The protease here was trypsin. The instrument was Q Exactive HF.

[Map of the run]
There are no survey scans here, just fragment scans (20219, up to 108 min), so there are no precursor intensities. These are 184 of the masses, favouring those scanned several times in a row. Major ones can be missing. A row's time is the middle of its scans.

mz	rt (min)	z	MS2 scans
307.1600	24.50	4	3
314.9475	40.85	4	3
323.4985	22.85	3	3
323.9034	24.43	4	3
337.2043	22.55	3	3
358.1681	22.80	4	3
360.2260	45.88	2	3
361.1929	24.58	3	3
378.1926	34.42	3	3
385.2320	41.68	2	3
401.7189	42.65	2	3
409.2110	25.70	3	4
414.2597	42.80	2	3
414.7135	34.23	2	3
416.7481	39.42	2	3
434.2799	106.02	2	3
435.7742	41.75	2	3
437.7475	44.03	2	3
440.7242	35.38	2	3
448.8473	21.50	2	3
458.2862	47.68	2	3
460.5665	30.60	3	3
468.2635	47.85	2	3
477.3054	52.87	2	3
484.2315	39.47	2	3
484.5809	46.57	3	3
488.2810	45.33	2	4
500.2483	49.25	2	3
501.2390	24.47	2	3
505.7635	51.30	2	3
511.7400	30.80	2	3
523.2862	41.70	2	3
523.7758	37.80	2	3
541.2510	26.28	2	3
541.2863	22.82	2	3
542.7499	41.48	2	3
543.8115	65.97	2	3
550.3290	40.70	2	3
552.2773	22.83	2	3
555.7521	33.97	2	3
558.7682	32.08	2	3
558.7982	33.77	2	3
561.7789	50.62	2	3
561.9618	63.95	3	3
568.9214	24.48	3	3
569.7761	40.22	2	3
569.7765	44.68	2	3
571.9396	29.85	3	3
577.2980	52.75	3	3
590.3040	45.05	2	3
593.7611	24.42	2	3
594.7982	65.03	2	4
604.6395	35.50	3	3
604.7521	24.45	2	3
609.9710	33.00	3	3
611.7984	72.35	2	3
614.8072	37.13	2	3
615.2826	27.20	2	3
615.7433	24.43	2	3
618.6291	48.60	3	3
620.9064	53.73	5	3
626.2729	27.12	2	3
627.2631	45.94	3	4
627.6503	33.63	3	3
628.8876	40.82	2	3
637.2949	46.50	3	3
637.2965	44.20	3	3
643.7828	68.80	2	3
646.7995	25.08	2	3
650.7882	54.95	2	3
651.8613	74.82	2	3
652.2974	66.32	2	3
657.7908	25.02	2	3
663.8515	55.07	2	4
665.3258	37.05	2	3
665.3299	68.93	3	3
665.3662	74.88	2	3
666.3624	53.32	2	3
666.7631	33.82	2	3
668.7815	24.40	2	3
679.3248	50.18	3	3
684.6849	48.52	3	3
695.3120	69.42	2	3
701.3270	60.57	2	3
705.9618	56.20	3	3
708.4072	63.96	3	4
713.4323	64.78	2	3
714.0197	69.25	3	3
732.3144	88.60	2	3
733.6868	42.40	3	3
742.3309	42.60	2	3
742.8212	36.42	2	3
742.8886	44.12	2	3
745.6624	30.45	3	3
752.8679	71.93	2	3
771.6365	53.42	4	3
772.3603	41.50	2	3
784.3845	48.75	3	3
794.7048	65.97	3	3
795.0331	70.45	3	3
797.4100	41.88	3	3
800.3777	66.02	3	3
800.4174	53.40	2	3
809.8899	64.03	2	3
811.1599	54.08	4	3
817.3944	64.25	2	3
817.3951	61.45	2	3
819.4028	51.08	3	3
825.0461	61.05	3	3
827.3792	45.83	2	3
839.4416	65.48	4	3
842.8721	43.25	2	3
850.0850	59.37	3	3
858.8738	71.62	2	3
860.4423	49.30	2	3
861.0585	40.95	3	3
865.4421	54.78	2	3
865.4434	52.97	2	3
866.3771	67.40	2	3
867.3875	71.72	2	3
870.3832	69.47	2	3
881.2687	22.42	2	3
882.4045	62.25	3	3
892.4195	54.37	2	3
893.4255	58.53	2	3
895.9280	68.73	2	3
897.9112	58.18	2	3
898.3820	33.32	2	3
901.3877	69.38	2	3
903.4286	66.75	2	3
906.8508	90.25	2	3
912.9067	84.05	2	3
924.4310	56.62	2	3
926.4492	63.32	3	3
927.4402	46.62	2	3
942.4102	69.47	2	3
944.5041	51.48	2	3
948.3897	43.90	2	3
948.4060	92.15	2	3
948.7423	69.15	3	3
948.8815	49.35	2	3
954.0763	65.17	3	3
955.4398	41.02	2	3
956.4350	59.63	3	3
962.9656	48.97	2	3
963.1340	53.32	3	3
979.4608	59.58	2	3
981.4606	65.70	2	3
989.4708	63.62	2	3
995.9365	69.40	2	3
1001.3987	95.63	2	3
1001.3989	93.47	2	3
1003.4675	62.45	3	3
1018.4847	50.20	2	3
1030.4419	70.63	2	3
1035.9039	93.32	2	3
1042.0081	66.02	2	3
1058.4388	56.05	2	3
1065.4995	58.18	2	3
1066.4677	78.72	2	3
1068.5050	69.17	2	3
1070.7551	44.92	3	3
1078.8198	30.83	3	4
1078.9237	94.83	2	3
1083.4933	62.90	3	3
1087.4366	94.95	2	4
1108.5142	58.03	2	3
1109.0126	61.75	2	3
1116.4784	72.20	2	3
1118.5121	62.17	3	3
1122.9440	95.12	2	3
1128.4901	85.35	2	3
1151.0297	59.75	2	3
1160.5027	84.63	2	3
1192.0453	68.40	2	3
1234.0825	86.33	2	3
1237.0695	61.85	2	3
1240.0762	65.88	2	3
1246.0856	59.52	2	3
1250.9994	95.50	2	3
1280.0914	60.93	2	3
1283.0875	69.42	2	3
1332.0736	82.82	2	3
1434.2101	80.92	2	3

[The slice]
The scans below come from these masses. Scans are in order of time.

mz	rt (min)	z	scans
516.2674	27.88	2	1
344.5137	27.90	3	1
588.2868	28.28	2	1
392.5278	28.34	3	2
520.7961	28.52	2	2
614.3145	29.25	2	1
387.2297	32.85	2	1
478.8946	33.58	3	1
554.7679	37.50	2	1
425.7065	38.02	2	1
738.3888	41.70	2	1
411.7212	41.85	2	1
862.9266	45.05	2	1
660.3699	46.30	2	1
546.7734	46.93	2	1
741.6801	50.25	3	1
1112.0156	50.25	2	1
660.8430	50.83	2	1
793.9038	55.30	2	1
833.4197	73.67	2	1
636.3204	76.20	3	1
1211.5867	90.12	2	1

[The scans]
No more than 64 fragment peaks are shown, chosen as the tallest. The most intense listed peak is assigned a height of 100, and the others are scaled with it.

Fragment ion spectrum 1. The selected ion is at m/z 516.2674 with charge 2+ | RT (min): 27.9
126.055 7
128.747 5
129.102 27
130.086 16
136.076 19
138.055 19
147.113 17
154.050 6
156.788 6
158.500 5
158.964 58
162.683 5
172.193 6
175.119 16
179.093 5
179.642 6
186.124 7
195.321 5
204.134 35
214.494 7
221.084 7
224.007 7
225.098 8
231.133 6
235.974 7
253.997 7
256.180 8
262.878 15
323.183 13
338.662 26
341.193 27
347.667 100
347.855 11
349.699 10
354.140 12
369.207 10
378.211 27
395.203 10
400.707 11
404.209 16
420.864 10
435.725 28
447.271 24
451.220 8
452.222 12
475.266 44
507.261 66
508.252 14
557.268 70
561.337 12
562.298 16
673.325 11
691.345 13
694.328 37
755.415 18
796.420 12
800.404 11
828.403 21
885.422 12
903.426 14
Best candidate: [-17.0265]-QLIHSEHGK
Match confidence: near certain
Fragment annotation: {"129.102": "y1-H2O+", "130.086": "y1-NH3+", "147.113": "y1+", "186.124": "y2-H2O+", "204.134": "y2+", "225.098": "HS internal", "323.183": "y3-H2O+", "338.662": "y6-H2O++", "341.193": "y3+", "347.667": "y6++", "354.140": "HSE internal", "395.203": "y7-H2O++", "404.209": "y7++", "447.271": "a4+", "452.222": "y4-H2O+", "475.266": "b4+", "507.261": "precursor-H2O++", "557.268": "y5+", "562.298": "b5+", "673.325": "b6-H2O+", "691.345": "b6+", "694.328": "y6+", "800.404": "a7+", "828.403": "b7+", "885.422": "b8+"}

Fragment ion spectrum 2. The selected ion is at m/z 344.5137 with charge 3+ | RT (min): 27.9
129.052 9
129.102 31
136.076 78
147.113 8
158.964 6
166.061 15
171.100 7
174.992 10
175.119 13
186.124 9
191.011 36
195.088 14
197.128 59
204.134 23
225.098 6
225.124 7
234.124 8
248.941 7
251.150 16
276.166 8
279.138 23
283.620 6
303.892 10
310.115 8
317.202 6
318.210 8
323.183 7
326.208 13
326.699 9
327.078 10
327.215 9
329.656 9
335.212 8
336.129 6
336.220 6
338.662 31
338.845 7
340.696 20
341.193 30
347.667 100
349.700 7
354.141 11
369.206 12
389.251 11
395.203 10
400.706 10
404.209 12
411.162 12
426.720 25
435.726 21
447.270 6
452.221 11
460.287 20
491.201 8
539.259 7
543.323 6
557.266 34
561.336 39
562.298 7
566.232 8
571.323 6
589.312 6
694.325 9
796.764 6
The same neutral mass as scan 1, in a different charge state and at about the same time. Shared peaks include that scan's b5+, y1+, y2+, y3+, y5+, y6+, y6++ and y7++.
Best candidate: [-17.0265]-QLIHSEHGK
Match confidence: near certain
Fragment annotation: {"129.102": "y1-H2O+", "147.113": "y1+", "171.100": "y3++", "186.124": "y2-H2O+", "197.128": "a2+", "204.134": "y2+", "225.124": "b2+", "279.138": "y5++", "323.183": "y3-H2O+", "336.129": "HSE-H2O internal", "338.662": "y6-H2O++", "341.193": "y3+", "347.667": "y6++", "354.141": "HSE internal", "395.203": "y7-H2O++", "404.209": "y7++", "411.162": "SEHG internal", "452.221": "y4-H2O+", "491.201": "HSEH internal", "539.259": "y5-H2O+", "557.266": "y5+", "562.298": "b5+", "694.325": "y6+"}

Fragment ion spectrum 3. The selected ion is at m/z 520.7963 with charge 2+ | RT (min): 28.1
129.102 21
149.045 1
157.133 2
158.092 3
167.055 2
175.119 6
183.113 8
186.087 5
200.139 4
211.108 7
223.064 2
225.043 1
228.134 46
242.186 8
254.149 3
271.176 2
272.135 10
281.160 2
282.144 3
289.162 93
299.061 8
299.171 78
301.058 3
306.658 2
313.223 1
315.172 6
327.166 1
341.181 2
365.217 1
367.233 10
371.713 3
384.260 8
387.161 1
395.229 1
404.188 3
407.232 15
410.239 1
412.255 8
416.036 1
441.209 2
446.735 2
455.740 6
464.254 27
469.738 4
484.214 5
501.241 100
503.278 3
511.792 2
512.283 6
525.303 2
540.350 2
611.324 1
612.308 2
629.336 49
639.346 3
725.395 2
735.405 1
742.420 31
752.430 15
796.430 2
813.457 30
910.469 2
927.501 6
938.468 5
Best candidate: GGIALAQGTPR
Match confidence: likely
Fragment annotation: {"158.092": "y1-NH3+", "175.119": "y1+", "186.087": "QG internal", "200.139": "a3+", "228.134": "b3+", "271.176": "a4+", "281.160": "b4-H2O+", "299.171": "b4+", "306.658": "y6-NH3++", "315.172": "y6++", "371.713": "y7++", "384.260": "a5+", "407.232": "y8++", "412.255": "b5+", "511.792": "precursor-H2O++", "512.283": "precursor-NH3++", "611.324": "y6-H2O+", "612.308": "y6-NH3+", "629.336": "y6+", "725.395": "y7-NH3+", "742.420": "y7+", "796.430": "y8-NH3+", "813.457": "y8+"}

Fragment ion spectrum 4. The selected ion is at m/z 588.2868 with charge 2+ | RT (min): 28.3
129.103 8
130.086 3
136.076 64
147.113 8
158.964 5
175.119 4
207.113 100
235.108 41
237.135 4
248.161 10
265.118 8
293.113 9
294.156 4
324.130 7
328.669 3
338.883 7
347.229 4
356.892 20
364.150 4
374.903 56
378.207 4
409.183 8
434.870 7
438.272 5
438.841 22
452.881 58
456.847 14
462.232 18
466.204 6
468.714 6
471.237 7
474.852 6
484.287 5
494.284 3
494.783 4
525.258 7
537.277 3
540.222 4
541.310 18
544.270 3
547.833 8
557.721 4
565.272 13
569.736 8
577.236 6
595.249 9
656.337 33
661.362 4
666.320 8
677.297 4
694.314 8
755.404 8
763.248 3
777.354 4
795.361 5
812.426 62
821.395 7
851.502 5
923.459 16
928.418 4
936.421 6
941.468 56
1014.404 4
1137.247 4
Best candidate: AYEGVDGHVTK
Match confidence: near certain
Fragment annotation: {"129.103": "y1-H2O+", "130.086": "y1-NH3+", "136.076": "Imm-Y", "147.113": "y1+", "207.113": "a2+", "235.108": "b2+", "237.135": "HV internal", "248.161": "y2+", "265.118": "YE-CO internal", "293.113": "YE internal", "294.156": "GHV internal", "328.669": "y6++", "347.229": "y3+", "364.150": "b3+", "378.207": "y7++", "409.183": "VDGH internal", "462.232": "y9-H2O++", "471.237": "y9++", "484.287": "y4+", "541.310": "y5+", "656.337": "y6+", "755.404": "y7+", "812.426": "y8+", "923.459": "y9-H2O+", "928.418": "b9+", "941.468": "y9+"}

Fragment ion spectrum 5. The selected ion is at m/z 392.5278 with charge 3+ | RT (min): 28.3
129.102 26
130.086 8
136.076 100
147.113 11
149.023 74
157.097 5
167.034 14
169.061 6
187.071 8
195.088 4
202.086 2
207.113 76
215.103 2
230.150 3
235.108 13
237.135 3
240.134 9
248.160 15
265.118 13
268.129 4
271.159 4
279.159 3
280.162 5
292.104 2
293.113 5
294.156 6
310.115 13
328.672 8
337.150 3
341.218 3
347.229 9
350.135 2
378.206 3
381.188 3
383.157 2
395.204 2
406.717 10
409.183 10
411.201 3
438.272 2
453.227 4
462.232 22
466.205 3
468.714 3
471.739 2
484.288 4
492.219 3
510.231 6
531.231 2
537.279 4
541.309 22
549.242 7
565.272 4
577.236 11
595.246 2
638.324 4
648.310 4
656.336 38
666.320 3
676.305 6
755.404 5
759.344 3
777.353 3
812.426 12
Same neutral mass as scan 4, in a different charge state and at about the same time. The peaks in common include scan 4's y3+, y4+, y5+, y6+, y6++, y7+, y7++ and y8+.
Best candidate: AYEGVDGHVTK
Match confidence: near certain
Fragment annotation: {"129.102": "y1-H2O+", "130.086": "y1-NH3+", "136.076": "Imm-Y", "147.113": "y1+", "157.097": "GV internal", "169.061": "EG-H2O internal", "187.071": "EG internal", "195.088": "GH internal", "207.113": "a2+", "215.103": "VD internal", "230.150": "y2-H2O+", "235.108": "b2+", "237.135": "HV internal", "248.160": "y2+", "265.118": "YE-CO internal", "271.159": "y5++", "293.113": "YE internal", "294.156": "GHV internal", "310.115": "DGH internal", "328.672": "y6++", "347.229": "y3+", "350.135": "YEG internal", "378.206": "y7++", "395.204": "GHVT internal", "406.717": "y8++", "409.183": "VDGH internal", "462.232": "y9-H2O++", "484.288": "y4+", "541.309": "y5+", "638.324": "y6-H2O+", "656.336": "y6+", "755.404": "y7+", "812.426": "y8+"}

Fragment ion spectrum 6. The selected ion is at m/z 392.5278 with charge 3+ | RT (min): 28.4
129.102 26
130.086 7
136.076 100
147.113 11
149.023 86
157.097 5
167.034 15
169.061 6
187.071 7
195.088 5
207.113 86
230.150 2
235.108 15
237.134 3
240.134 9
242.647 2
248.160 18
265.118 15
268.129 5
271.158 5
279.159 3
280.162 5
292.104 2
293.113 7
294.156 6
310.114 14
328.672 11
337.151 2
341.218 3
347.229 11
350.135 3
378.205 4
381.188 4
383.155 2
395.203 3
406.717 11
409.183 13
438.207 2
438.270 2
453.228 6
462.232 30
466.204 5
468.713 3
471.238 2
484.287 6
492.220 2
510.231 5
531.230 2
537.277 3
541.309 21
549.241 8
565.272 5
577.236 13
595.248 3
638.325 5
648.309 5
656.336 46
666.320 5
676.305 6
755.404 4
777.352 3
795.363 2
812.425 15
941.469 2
The same precursor as scan 5 and at about the same time. The peaks in common include scan 5's y5+, y5++, y6+, y6++, y7+, y7++, y8+ and y8++.
Best candidate: AYEGVDGHVTK
Match confidence: near certain
Fragment annotation: {"129.102": "y1-H2O+", "130.086": "y1-NH3+", "136.076": "Imm-Y", "147.113": "y1+", "157.097": "GV internal", "169.061": "EG-H2O internal", "187.071": "EG internal", "195.088": "GH internal", "207.113": "a2+", "230.150": "y2-H2O+", "235.108": "b2+", "237.134": "HV internal", "242.647": "y4++", "248.160": "y2+", "265.118": "YE-CO internal", "271.158": "y5++", "293.113": "YE internal", "294.156": "GHV internal", "310.114": "DGH internal", "328.672": "y6++", "347.229": "y3+", "350.135": "YEG internal", "378.205": "y7++", "395.203": "GHVT internal", "406.717": "y8++", "409.183": "VDGH internal", "462.232": "y9-H2O++", "471.238": "y9++", "484.287": "y4+", "541.309": "y5+", "638.325": "y6-H2O+", "656.336": "y6+", "755.404": "y7+", "812.425": "y8+", "941.469": "y9+"}

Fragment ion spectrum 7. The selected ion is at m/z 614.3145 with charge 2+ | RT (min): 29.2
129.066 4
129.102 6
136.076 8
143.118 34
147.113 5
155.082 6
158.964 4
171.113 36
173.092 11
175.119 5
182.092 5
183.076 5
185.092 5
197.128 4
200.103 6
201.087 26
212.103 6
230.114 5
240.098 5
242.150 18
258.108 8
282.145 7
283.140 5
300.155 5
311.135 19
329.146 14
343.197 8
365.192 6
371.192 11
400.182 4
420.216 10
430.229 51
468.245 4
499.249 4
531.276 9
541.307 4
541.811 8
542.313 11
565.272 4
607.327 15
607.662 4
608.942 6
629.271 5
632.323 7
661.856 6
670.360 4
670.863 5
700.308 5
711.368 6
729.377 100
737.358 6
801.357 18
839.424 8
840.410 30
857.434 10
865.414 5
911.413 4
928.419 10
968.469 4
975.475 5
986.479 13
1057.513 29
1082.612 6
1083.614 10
Best candidate: AVAEQPTTPADK
Match confidence: near certain
Fragment annotation: {"129.102": "y1-H2O+", "143.118": "a2+", "147.113": "y1+", "171.113": "b2+", "173.092": "AE-CO internal", "183.076": "AE-H2O internal", "201.087": "AE internal", "230.114": "EQ-CO internal", "240.098": "EQ-H2O internal", "242.150": "b3+", "258.108": "EQ internal", "282.145": "VAE-H2O internal", "300.155": "VAE internal", "311.135": "AEQ-H2O internal", "329.146": "AEQ internal", "343.197": "a4+", "365.192": "y7++", "371.192": "b4+", "420.216": "y8-H2O++", "430.229": "y4+", "468.245": "PTTPA internal", "499.249": "b5+", "531.276": "y5+", "632.323": "y6+", "711.368": "y7-H2O+", "729.377": "y7+", "839.424": "y8-H2O+", "840.410": "y8-NH3+", "857.434": "y8+", "968.469": "y9-H2O+", "986.479": "y9+", "1057.513": "y10+"}

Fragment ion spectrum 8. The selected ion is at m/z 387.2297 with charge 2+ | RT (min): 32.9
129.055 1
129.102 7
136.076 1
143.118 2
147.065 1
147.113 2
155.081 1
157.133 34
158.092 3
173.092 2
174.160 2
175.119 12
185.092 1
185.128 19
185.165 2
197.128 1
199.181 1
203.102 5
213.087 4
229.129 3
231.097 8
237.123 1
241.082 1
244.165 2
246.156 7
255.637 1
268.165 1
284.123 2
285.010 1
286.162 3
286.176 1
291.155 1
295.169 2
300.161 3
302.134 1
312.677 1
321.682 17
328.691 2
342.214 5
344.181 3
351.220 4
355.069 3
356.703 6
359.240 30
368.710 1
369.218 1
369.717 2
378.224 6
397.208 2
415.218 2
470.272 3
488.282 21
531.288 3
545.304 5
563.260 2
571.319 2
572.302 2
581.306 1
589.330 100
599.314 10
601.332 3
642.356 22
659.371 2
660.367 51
Best candidate: LATELAR
Match confidence: near certain
Fragment annotation: {"155.081": "AT-H2O internal", "157.133": "a2+", "158.092": "y1-NH3+", "173.092": "AT internal", "175.119": "y1+", "185.128": "b2+", "203.102": "TE-CO internal", "213.087": "TE-H2O internal", "229.129": "y2-NH3+", "231.097": "TE internal", "246.156": "y2+", "268.165": "b3-H2O+", "284.123": "ATE-H2O internal", "286.162": "y5-H2O++", "286.176": "b3+", "295.169": "y5++", "302.134": "ATE internal", "321.682": "y6-H2O++", "342.214": "y3-NH3+", "344.181": "TEL internal", "359.240": "y3+", "378.224": "precursor-H2O++", "397.208": "b4-H2O+", "415.218": "b4+", "470.272": "y4-H2O+", "488.282": "y4+", "571.319": "y5-H2O+", "572.302": "y5-NH3+", "589.330": "y5+", "642.356": "y6-H2O+", "660.367": "y6+"}

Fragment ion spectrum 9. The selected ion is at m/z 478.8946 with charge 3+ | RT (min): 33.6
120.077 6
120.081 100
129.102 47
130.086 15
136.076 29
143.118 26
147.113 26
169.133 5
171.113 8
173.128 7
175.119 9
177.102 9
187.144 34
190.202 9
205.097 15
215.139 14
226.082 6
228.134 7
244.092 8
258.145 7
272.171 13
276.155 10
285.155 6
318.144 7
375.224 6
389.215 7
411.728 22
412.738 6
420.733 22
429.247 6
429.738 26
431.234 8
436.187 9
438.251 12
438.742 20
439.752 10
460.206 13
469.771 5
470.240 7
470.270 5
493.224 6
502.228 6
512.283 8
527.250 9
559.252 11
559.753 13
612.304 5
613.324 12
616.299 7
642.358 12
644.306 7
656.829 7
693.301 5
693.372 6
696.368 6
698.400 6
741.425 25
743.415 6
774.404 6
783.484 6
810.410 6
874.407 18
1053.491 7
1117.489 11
Best candidate: FGINENM[+15.9949]THVEK
Match confidence: near certain
Fragment annotation: {"120.081": "Imm-F", "129.102": "y1-H2O+", "130.086": "y1-NH3+", "147.113": "y1+", "177.102": "a2+", "205.097": "b2+", "258.145": "y2-H2O+", "276.155": "y2+", "285.155": "GIN internal", "375.224": "y3+", "493.224": "y8-H2O++", "502.228": "y8++", "512.283": "y4+", "527.250": "y9-CH4SO++", "559.252": "y9++", "559.753": "y9++ M+1", "612.304": "y11-CH4SO++", "613.324": "y5+", "644.306": "y11++", "696.368": "y6-CH4SO+", "810.410": "y7-CH4SO+", "874.407": "y7+", "1053.491": "y9-CH4SO+", "1117.489": "y9+"}

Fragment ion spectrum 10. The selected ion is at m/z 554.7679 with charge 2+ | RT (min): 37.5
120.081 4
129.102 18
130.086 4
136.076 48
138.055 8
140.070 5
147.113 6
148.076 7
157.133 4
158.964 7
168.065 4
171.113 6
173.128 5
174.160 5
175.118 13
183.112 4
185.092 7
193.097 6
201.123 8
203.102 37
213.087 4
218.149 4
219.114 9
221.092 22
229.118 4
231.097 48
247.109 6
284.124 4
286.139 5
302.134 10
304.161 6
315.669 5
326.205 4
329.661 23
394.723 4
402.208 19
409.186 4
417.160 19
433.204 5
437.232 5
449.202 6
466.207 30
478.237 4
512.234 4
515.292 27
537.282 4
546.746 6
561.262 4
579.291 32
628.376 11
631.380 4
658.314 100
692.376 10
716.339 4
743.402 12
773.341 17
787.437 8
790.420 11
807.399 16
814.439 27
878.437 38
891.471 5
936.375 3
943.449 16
Best candidate: TEADIIGSM[+15.9949]R
Match confidence: near certain
Fragment annotation: {"175.118": "y1+", "203.102": "a2+", "213.087": "b2-H2O+", "231.097": "b2+", "284.124": "b3-H2O+", "302.134": "b3+", "402.208": "y4-CH4SO+", "409.186": "y3+", "417.160": "b4+", "466.207": "y4+", "512.234": "b5-H2O+", "515.292": "y5-CH4SO+", "579.291": "y5+", "628.376": "y6-CH4SO+", "692.376": "y6+", "743.402": "y7-CH4SO+", "807.399": "y7+", "814.439": "y8-CH4SO+", "878.437": "y8+"}

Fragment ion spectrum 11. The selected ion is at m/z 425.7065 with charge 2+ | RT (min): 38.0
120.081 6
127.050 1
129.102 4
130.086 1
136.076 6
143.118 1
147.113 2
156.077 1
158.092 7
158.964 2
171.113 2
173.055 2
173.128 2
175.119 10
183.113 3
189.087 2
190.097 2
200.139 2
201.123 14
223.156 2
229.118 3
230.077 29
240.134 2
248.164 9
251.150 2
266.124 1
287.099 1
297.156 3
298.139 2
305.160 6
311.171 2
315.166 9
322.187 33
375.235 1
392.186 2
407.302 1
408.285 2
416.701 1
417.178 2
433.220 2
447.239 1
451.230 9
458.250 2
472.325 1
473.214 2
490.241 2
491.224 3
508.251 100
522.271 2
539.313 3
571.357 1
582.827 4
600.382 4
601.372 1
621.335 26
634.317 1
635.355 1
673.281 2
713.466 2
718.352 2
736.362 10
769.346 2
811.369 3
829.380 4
Best candidate: GGDLGEFR
Match confidence: near certain
Fragment annotation: {"120.081": "Imm-F", "143.118": "LG-CO internal", "158.092": "y1-NH3+", "171.113": "LG internal", "173.055": "GD internal", "175.119": "y1+", "201.123": "DL-CO internal", "229.118": "DL internal", "230.077": "b3+", "305.160": "y2-NH3+", "311.171": "y5++", "322.187": "y2+", "416.701": "precursor-H2O++", "433.220": "y3-H2O+", "451.230": "y3+", "490.241": "y4-H2O+", "491.224": "y4-NH3+", "508.251": "y4+", "621.335": "y5+", "718.352": "y6-H2O+", "736.362": "y6+"}

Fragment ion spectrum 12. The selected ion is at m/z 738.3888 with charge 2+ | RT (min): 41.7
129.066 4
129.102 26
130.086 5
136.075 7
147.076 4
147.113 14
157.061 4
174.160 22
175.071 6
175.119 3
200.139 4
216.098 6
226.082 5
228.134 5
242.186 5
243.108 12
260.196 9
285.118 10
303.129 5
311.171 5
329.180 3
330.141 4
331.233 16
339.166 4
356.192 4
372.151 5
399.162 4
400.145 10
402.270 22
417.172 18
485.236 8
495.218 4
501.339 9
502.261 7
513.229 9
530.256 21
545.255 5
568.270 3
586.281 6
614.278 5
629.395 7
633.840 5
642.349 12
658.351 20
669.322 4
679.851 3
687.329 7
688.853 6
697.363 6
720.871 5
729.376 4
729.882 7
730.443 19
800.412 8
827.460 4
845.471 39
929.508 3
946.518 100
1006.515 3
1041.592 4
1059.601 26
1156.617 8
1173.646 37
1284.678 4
Best candidate: SSQNLTDTQVAAIK
Match confidence: near certain
Fragment annotation: {"129.102": "y1-H2O+", "130.086": "y1-NH3+", "147.076": "a2+", "147.113": "y1+", "157.061": "b2-H2O+", "175.071": "b2+", "200.139": "NL-CO internal", "216.098": "SQ internal", "228.134": "NL internal", "242.186": "y2-H2O+", "243.108": "QN internal", "260.196": "y2+", "285.118": "b3-H2O+", "303.129": "b3+", "311.171": "NLT-H2O internal", "329.180": "NLT internal", "330.141": "SQN internal", "331.233": "y3+", "356.192": "QNL internal", "399.162": "b4-H2O+", "400.145": "b4-NH3+", "402.270": "y4+", "417.172": "b4+", "501.339": "y5+", "502.261": "a5+", "513.229": "b5-NH3+", "530.256": "b5+", "614.278": "b6-NH3+", "629.395": "y6+", "642.349": "y12-H2O++", "729.376": "precursor-H2O++", "729.882": "precursor-H2O++ M+1", "730.443": "y7+", "827.460": "y8-H2O+", "845.471": "y8+", "946.518": "y9+", "1041.592": "y10-H2O+", "1059.601": "y10+", "1156.617": "y11-NH3+", "1173.646": "y11+", "1284.678": "y12-NH3+"}

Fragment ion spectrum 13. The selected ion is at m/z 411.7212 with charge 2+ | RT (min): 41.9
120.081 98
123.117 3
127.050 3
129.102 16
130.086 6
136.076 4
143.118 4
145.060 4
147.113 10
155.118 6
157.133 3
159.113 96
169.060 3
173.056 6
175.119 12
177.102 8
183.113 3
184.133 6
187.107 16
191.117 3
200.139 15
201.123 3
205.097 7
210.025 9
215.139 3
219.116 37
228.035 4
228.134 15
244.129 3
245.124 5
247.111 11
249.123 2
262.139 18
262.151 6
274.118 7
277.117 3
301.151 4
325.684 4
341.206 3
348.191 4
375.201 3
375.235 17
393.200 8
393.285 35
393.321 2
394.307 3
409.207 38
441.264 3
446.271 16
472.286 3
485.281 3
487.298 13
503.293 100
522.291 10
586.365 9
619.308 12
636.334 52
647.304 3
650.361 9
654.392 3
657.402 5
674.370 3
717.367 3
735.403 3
Best candidate: SVNIFDK
Match confidence: near certain
Fragment annotation: {"120.081": "Imm-F", "129.102": "y1-H2O+", "130.086": "y1-NH3+", "147.113": "y1+", "159.113": "a2+", "187.107": "b2+", "200.139": "NI-CO internal", "228.134": "NI internal", "244.129": "y2-H2O+", "262.139": "y2+", "301.151": "b3+", "375.201": "NIF internal", "409.207": "y3+", "522.291": "y4+", "619.308": "y5-NH3+", "636.334": "y5+", "735.403": "y6+"}
Another precursor seems to contribute: EGFELAVSRPK (3+), giving y4+ 487.298, y5+ 586.365, b6+ 647.304, y6+ 657.402

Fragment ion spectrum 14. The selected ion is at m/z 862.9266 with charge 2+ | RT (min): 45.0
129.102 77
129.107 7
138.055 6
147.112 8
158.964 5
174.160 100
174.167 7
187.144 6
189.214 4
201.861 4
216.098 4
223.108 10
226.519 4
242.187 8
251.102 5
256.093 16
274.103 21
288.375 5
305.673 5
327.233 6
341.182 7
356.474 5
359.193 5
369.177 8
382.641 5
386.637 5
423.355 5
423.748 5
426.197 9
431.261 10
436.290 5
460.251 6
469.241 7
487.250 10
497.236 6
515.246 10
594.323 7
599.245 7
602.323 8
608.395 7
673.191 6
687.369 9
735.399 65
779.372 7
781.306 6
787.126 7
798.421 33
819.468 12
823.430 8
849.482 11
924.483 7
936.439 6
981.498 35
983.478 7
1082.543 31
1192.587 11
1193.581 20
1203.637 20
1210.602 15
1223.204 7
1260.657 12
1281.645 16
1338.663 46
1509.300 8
Best candidate: N[+0.9840]GTLGAQTGTTQYNAVK
Match confidence: very likely
Fragment annotation: {"129.102": "y1-H2O+", "147.112": "y1+", "256.093": "b3-H2O+", "274.103": "b3+", "369.177": "b4-H2O+", "426.197": "b5-H2O+", "431.261": "y4+", "487.250": "a6+", "497.236": "b6-H2O+", "515.246": "b6+", "594.323": "y5+", "823.430": "y7+", "924.483": "y8+", "981.498": "y9+", "1082.543": "y10+", "1192.587": "y11-H2O+", "1193.581": "y11-NH3+", "1210.602": "y11+", "1281.645": "y12+", "1338.663": "y13+"}

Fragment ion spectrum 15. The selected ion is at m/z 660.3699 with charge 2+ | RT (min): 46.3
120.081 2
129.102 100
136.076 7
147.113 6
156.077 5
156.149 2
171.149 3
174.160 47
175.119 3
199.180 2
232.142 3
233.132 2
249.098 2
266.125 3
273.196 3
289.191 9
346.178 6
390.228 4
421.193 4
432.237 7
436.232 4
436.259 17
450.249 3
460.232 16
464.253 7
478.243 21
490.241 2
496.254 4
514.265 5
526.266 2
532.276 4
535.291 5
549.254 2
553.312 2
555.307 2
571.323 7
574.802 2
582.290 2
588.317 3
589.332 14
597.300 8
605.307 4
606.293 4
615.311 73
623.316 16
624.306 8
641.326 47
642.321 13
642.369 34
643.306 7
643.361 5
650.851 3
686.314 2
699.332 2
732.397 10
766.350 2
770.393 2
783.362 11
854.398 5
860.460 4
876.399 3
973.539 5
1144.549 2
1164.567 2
Best candidate: no peptide assigned

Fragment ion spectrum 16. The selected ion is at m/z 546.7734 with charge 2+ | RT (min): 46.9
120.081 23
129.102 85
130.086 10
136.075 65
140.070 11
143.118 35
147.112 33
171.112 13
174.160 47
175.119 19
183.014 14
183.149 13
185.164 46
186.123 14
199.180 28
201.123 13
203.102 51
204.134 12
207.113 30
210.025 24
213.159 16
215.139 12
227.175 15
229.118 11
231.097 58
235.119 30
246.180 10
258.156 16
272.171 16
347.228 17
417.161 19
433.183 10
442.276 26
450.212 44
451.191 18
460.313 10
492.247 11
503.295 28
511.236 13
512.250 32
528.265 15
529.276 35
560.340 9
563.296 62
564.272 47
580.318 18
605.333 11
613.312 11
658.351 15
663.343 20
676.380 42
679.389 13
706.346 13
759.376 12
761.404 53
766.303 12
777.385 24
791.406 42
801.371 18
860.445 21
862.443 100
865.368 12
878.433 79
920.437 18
Compared with scan 10, the neutral mass is about 15.99 Da lighter. Shared peaks include scan 10's b2+, b4+ and y1+. Shifted by that mass: that scan's y4+ to 450.212, y5+ to 563.296, y6+ to 676.380, y7+ to 791.406, y8+ to 862.443.
Best candidate: TEADIIGSMR
Match confidence: near certain
Fragment annotation: {"175.119": "y1+", "203.102": "a2+", "231.097": "b2+", "417.161": "b4+", "433.183": "y4-NH3+", "450.212": "y4+", "563.296": "y5+", "676.380": "y6+", "791.406": "y7+", "862.443": "y8+"}

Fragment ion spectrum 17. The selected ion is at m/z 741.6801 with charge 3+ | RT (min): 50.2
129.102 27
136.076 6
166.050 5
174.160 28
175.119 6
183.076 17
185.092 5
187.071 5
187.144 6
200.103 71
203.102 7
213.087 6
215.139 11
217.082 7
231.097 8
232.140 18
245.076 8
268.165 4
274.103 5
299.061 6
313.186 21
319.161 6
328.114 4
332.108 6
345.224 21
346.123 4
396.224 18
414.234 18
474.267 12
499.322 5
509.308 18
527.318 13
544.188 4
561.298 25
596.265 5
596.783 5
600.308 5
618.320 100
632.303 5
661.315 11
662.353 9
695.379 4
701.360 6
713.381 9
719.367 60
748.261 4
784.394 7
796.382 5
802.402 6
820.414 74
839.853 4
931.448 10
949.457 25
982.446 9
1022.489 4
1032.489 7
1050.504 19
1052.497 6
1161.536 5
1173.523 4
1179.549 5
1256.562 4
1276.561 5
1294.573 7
Best candidate: AQITLGESEDETETTGSEIGR
Match confidence: near certain
Fragment annotation: {"175.119": "y1+", "183.076": "b2-NH3+", "185.092": "TT-H2O internal", "187.071": "GE internal", "187.144": "IT-CO internal", "200.103": "b2+", "203.102": "TT internal", "213.087": "ET-H2O internal", "215.139": "IT internal", "217.082": "ES internal", "231.097": "ET internal", "232.140": "y2+", "245.076": "ED internal", "274.103": "GES internal", "313.186": "b3+", "328.114": "ESE-H2O internal", "332.108": "SED internal", "345.224": "y3+", "346.123": "ESE internal", "396.224": "b4-H2O+", "414.234": "b4+", "474.267": "y4+", "499.322": "a5+", "509.308": "b5-H2O+", "527.318": "b5+", "561.298": "y5+", "600.308": "y6-H2O+", "618.320": "y6+", "701.360": "y7-H2O+", "713.381": "b7+", "719.367": "y7+", "802.402": "y8-H2O+", "820.414": "y8+", "839.853": "y16-H2O++", "931.448": "y9-H2O+", "949.457": "y9+", "1032.489": "y10-H2O+", "1050.504": "y10+", "1161.536": "y11-H2O+", "1173.523": "b11+", "1179.549": "y11+", "1256.562": "b12-H2O+", "1276.561": "y12-H2O+", "1294.573": "y12+"}

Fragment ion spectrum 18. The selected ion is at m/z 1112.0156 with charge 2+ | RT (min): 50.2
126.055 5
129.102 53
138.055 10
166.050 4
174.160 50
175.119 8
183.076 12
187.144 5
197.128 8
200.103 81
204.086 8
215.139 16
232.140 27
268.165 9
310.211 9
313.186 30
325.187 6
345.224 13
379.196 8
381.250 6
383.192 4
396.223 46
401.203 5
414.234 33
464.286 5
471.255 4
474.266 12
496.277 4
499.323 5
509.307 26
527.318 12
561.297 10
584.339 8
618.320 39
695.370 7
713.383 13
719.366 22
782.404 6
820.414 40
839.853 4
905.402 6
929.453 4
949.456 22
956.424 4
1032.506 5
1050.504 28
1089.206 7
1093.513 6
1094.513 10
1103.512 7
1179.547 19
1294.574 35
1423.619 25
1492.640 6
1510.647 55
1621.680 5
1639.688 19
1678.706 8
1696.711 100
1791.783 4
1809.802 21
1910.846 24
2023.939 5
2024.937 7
The same neutral mass as scan 17, at another charge and at about the same time. Recurring here: that scan's y5+, y6+, y7+, y8+, y9+, y10+, y11+ and y12+.
Best candidate: AQITLGESEDETETTGSEIGR
Match confidence: near certain
Fragment annotation: {"175.119": "y1+", "183.076": "b2-NH3+", "187.144": "IT-CO internal", "197.128": "IT-H2O internal", "200.103": "b2+", "215.139": "IT internal", "232.140": "y2+", "313.186": "b3+", "345.224": "y3+", "396.223": "b4-H2O+", "401.203": "TLGE internal", "414.234": "b4+", "474.266": "y4+", "499.323": "a5+", "509.307": "b5-H2O+", "527.318": "b5+", "561.297": "y5+", "584.339": "b6+", "618.320": "y6+", "695.370": "b7-H2O+", "713.383": "b7+", "719.366": "y7+", "782.404": "b8-H2O+", "820.414": "y8+", "839.853": "y16-H2O++", "905.402": "y17++", "929.453": "b9+", "949.456": "y9+", "1050.504": "y10+", "1179.547": "y11+", "1294.574": "y12+", "1423.619": "y13+", "1492.640": "y14-H2O+", "1510.647": "y14+", "1621.680": "y15-H2O+", "1639.688": "y15+", "1678.706": "y16-H2O+", "1696.711": "y16+", "1791.783": "y17-H2O+", "1809.802": "y17+", "1910.846": "y18+", "2023.939": "y19+", "2024.937": "y19+ M+1"}

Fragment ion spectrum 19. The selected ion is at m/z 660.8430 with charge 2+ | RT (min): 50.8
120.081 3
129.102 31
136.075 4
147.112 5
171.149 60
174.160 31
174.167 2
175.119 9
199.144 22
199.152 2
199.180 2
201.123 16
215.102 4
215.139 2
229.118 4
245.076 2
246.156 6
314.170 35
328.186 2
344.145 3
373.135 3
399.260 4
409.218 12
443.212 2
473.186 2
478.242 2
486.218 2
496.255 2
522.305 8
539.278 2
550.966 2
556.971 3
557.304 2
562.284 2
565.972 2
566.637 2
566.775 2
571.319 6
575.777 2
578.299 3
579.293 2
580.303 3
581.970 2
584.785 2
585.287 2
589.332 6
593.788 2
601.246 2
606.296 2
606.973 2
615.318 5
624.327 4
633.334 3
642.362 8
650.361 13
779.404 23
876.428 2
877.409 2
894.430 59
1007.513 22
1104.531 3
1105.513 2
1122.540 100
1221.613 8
Best candidate: VVDIDEQIYAR
Match confidence: near certain
Fragment annotation: {"136.075": "Imm-Y", "171.149": "a2+", "175.119": "y1+", "199.144": "b2+", "201.123": "DI-CO internal", "215.102": "VD internal", "229.118": "DI internal", "245.076": "DE internal", "246.156": "y2+", "314.170": "b3+", "328.186": "VDI internal", "344.145": "DID internal", "373.135": "DEQ internal", "409.218": "y3+", "443.212": "VDID internal", "473.186": "DIDE internal", "486.218": "IDEQ internal", "522.305": "y4+", "633.334": "y5-NH3+", "650.361": "y5+", "779.404": "y6+", "877.409": "y7-NH3+", "894.430": "y7+", "1007.513": "y8+", "1104.531": "y9-H2O+", "1105.513": "y9-NH3+", "1122.540": "y9+", "1221.613": "y10+"}

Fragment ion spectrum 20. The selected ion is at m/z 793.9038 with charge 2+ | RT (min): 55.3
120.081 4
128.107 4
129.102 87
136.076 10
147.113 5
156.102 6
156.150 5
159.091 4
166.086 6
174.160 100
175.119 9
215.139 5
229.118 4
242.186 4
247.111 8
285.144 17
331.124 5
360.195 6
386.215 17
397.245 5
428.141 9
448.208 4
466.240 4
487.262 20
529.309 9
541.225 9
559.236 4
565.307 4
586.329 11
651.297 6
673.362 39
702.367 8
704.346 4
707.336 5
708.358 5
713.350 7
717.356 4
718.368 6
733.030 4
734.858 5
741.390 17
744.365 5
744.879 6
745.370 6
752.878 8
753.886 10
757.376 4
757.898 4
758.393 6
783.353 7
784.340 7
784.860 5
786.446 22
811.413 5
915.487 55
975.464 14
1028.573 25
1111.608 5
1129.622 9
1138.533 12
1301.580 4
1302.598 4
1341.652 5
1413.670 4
Best candidate: LDDNTIEISVTPNR
Match confidence: near certain
Fragment annotation: {"175.119": "y1+", "229.118": "b2+", "331.124": "DNT internal", "386.215": "y3+", "487.262": "y4+", "541.225": "b5-H2O+", "559.236": "b5+", "586.329": "y5+", "673.362": "y6+", "783.353": "b7-H2O+", "784.340": "b7-NH3+", "786.446": "y7+", "915.487": "y8+", "1028.573": "y9+", "1111.608": "y10-H2O+", "1129.622": "y10+", "1341.652": "y12-NH3+"}

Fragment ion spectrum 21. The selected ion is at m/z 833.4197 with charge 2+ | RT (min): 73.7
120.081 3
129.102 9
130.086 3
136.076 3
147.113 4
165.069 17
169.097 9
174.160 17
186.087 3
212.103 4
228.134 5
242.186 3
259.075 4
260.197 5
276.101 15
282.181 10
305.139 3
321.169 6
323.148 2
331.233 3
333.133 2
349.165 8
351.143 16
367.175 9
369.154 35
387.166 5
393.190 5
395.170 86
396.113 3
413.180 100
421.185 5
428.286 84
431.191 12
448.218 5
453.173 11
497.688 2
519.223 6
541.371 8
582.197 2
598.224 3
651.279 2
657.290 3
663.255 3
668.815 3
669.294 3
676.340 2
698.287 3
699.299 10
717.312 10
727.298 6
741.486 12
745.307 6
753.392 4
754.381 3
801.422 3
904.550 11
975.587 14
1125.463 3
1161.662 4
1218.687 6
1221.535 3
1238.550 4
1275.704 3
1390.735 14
Best candidate: M[+15.9949]QN[+0.9840]GGWAYSLIPAIK
Match confidence: near certain
Fragment annotation: {"129.102": "y1-H2O+", "130.086": "y1-NH3+", "136.076": "Imm-Y", "147.113": "y1+", "212.103": "b2-CH4SO+", "242.186": "y2-H2O+", "259.075": "b2-NH3+", "260.197": "y2+", "276.101": "b2+", "282.181": "IPA internal", "331.233": "y3+", "421.185": "WAY internal", "428.286": "y4+", "541.371": "y5+", "698.287": "b7-CH4SO+", "741.486": "y7+", "801.422": "precursor-CH4SO++", "904.550": "y8+", "975.587": "y9+", "1125.463": "b10+", "1161.662": "y10+", "1218.687": "y11+", "1238.550": "b11+", "1275.704": "y12+", "1390.735": "y13+"}

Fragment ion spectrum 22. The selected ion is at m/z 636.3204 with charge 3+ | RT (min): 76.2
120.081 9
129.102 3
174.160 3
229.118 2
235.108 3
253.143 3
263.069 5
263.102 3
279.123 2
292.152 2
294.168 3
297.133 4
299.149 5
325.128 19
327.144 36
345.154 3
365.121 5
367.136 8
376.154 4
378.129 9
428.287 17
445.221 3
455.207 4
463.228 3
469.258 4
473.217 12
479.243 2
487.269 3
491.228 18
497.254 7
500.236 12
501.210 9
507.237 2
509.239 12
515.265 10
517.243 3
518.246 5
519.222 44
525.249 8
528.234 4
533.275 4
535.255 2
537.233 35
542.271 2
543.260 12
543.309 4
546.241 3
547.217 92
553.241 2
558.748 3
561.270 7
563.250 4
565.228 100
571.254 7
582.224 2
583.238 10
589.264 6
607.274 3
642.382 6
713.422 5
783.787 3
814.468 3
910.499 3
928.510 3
Best candidate: FDDIIDM[+15.9949]INTAVDPAIK
Match confidence: very likely
Fragment annotation: {"120.081": "Imm-F", "129.102": "y1-H2O+", "235.108": "a2+", "263.102": "b2+", "378.129": "b3+", "428.287": "y4+", "543.309": "y5+", "642.382": "y6+", "713.422": "y7+", "814.468": "y8+", "910.499": "y9-H2O+", "928.510": "y9+"}

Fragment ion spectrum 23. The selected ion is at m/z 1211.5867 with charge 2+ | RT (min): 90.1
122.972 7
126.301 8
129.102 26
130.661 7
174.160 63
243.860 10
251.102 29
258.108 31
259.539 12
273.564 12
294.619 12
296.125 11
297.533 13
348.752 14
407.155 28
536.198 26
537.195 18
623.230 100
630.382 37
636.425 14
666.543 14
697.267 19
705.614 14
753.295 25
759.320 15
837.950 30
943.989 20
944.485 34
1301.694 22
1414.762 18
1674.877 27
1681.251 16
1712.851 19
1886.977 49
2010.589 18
Best candidate: DYQEPDPYLDETVNIALDLAK
Match confidence: very likely
Fragment annotation: {"129.102": "y1-H2O+", "251.102": "a2+", "407.155": "b3+", "536.198": "b4+", "630.382": "y6+", "837.950": "y15++", "943.989": "y17++", "944.485": "y17++ M+1", "1301.694": "y12+", "1886.977": "y17+"}

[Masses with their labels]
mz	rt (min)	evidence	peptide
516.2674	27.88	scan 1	[-17.0265]-QLIHSEHGK
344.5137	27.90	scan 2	[-17.0265]-QLIHSEHGK
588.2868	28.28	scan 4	AYEGVDGHVTK
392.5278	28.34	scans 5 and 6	AYEGVDGHVTK
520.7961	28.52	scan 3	GGIALAQGTPR (uncertain)
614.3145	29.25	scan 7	AVAEQPTTPADK
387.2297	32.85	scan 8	LATELAR
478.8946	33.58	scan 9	FGINENM[+15.9949]THVEK
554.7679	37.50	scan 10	TEADIIGSM[+15.9949]R
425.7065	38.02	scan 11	GGDLGEFR
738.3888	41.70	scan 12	SSQNLTDTQVAAIK
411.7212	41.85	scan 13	SVNIFDK
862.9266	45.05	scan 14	N[+0.9840]GTLGAQTGTTQYNAVK
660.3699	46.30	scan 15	unlabelled
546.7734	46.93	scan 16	TEADIIGSMR
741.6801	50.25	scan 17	AQITLGESEDETETTGSEIGR
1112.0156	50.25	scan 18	AQITLGESEDETETTGSEIGR
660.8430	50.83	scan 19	VVDIDEQIYAR
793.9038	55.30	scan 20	LDDNTIEISVTPNR
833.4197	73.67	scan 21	M[+15.9949]QN[+0.9840]GGWAYSLIPAIK
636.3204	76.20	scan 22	FDDIIDM[+15.9949]INTAVDPAIK
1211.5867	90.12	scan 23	DYQEPDPYLDETVNIALDLAK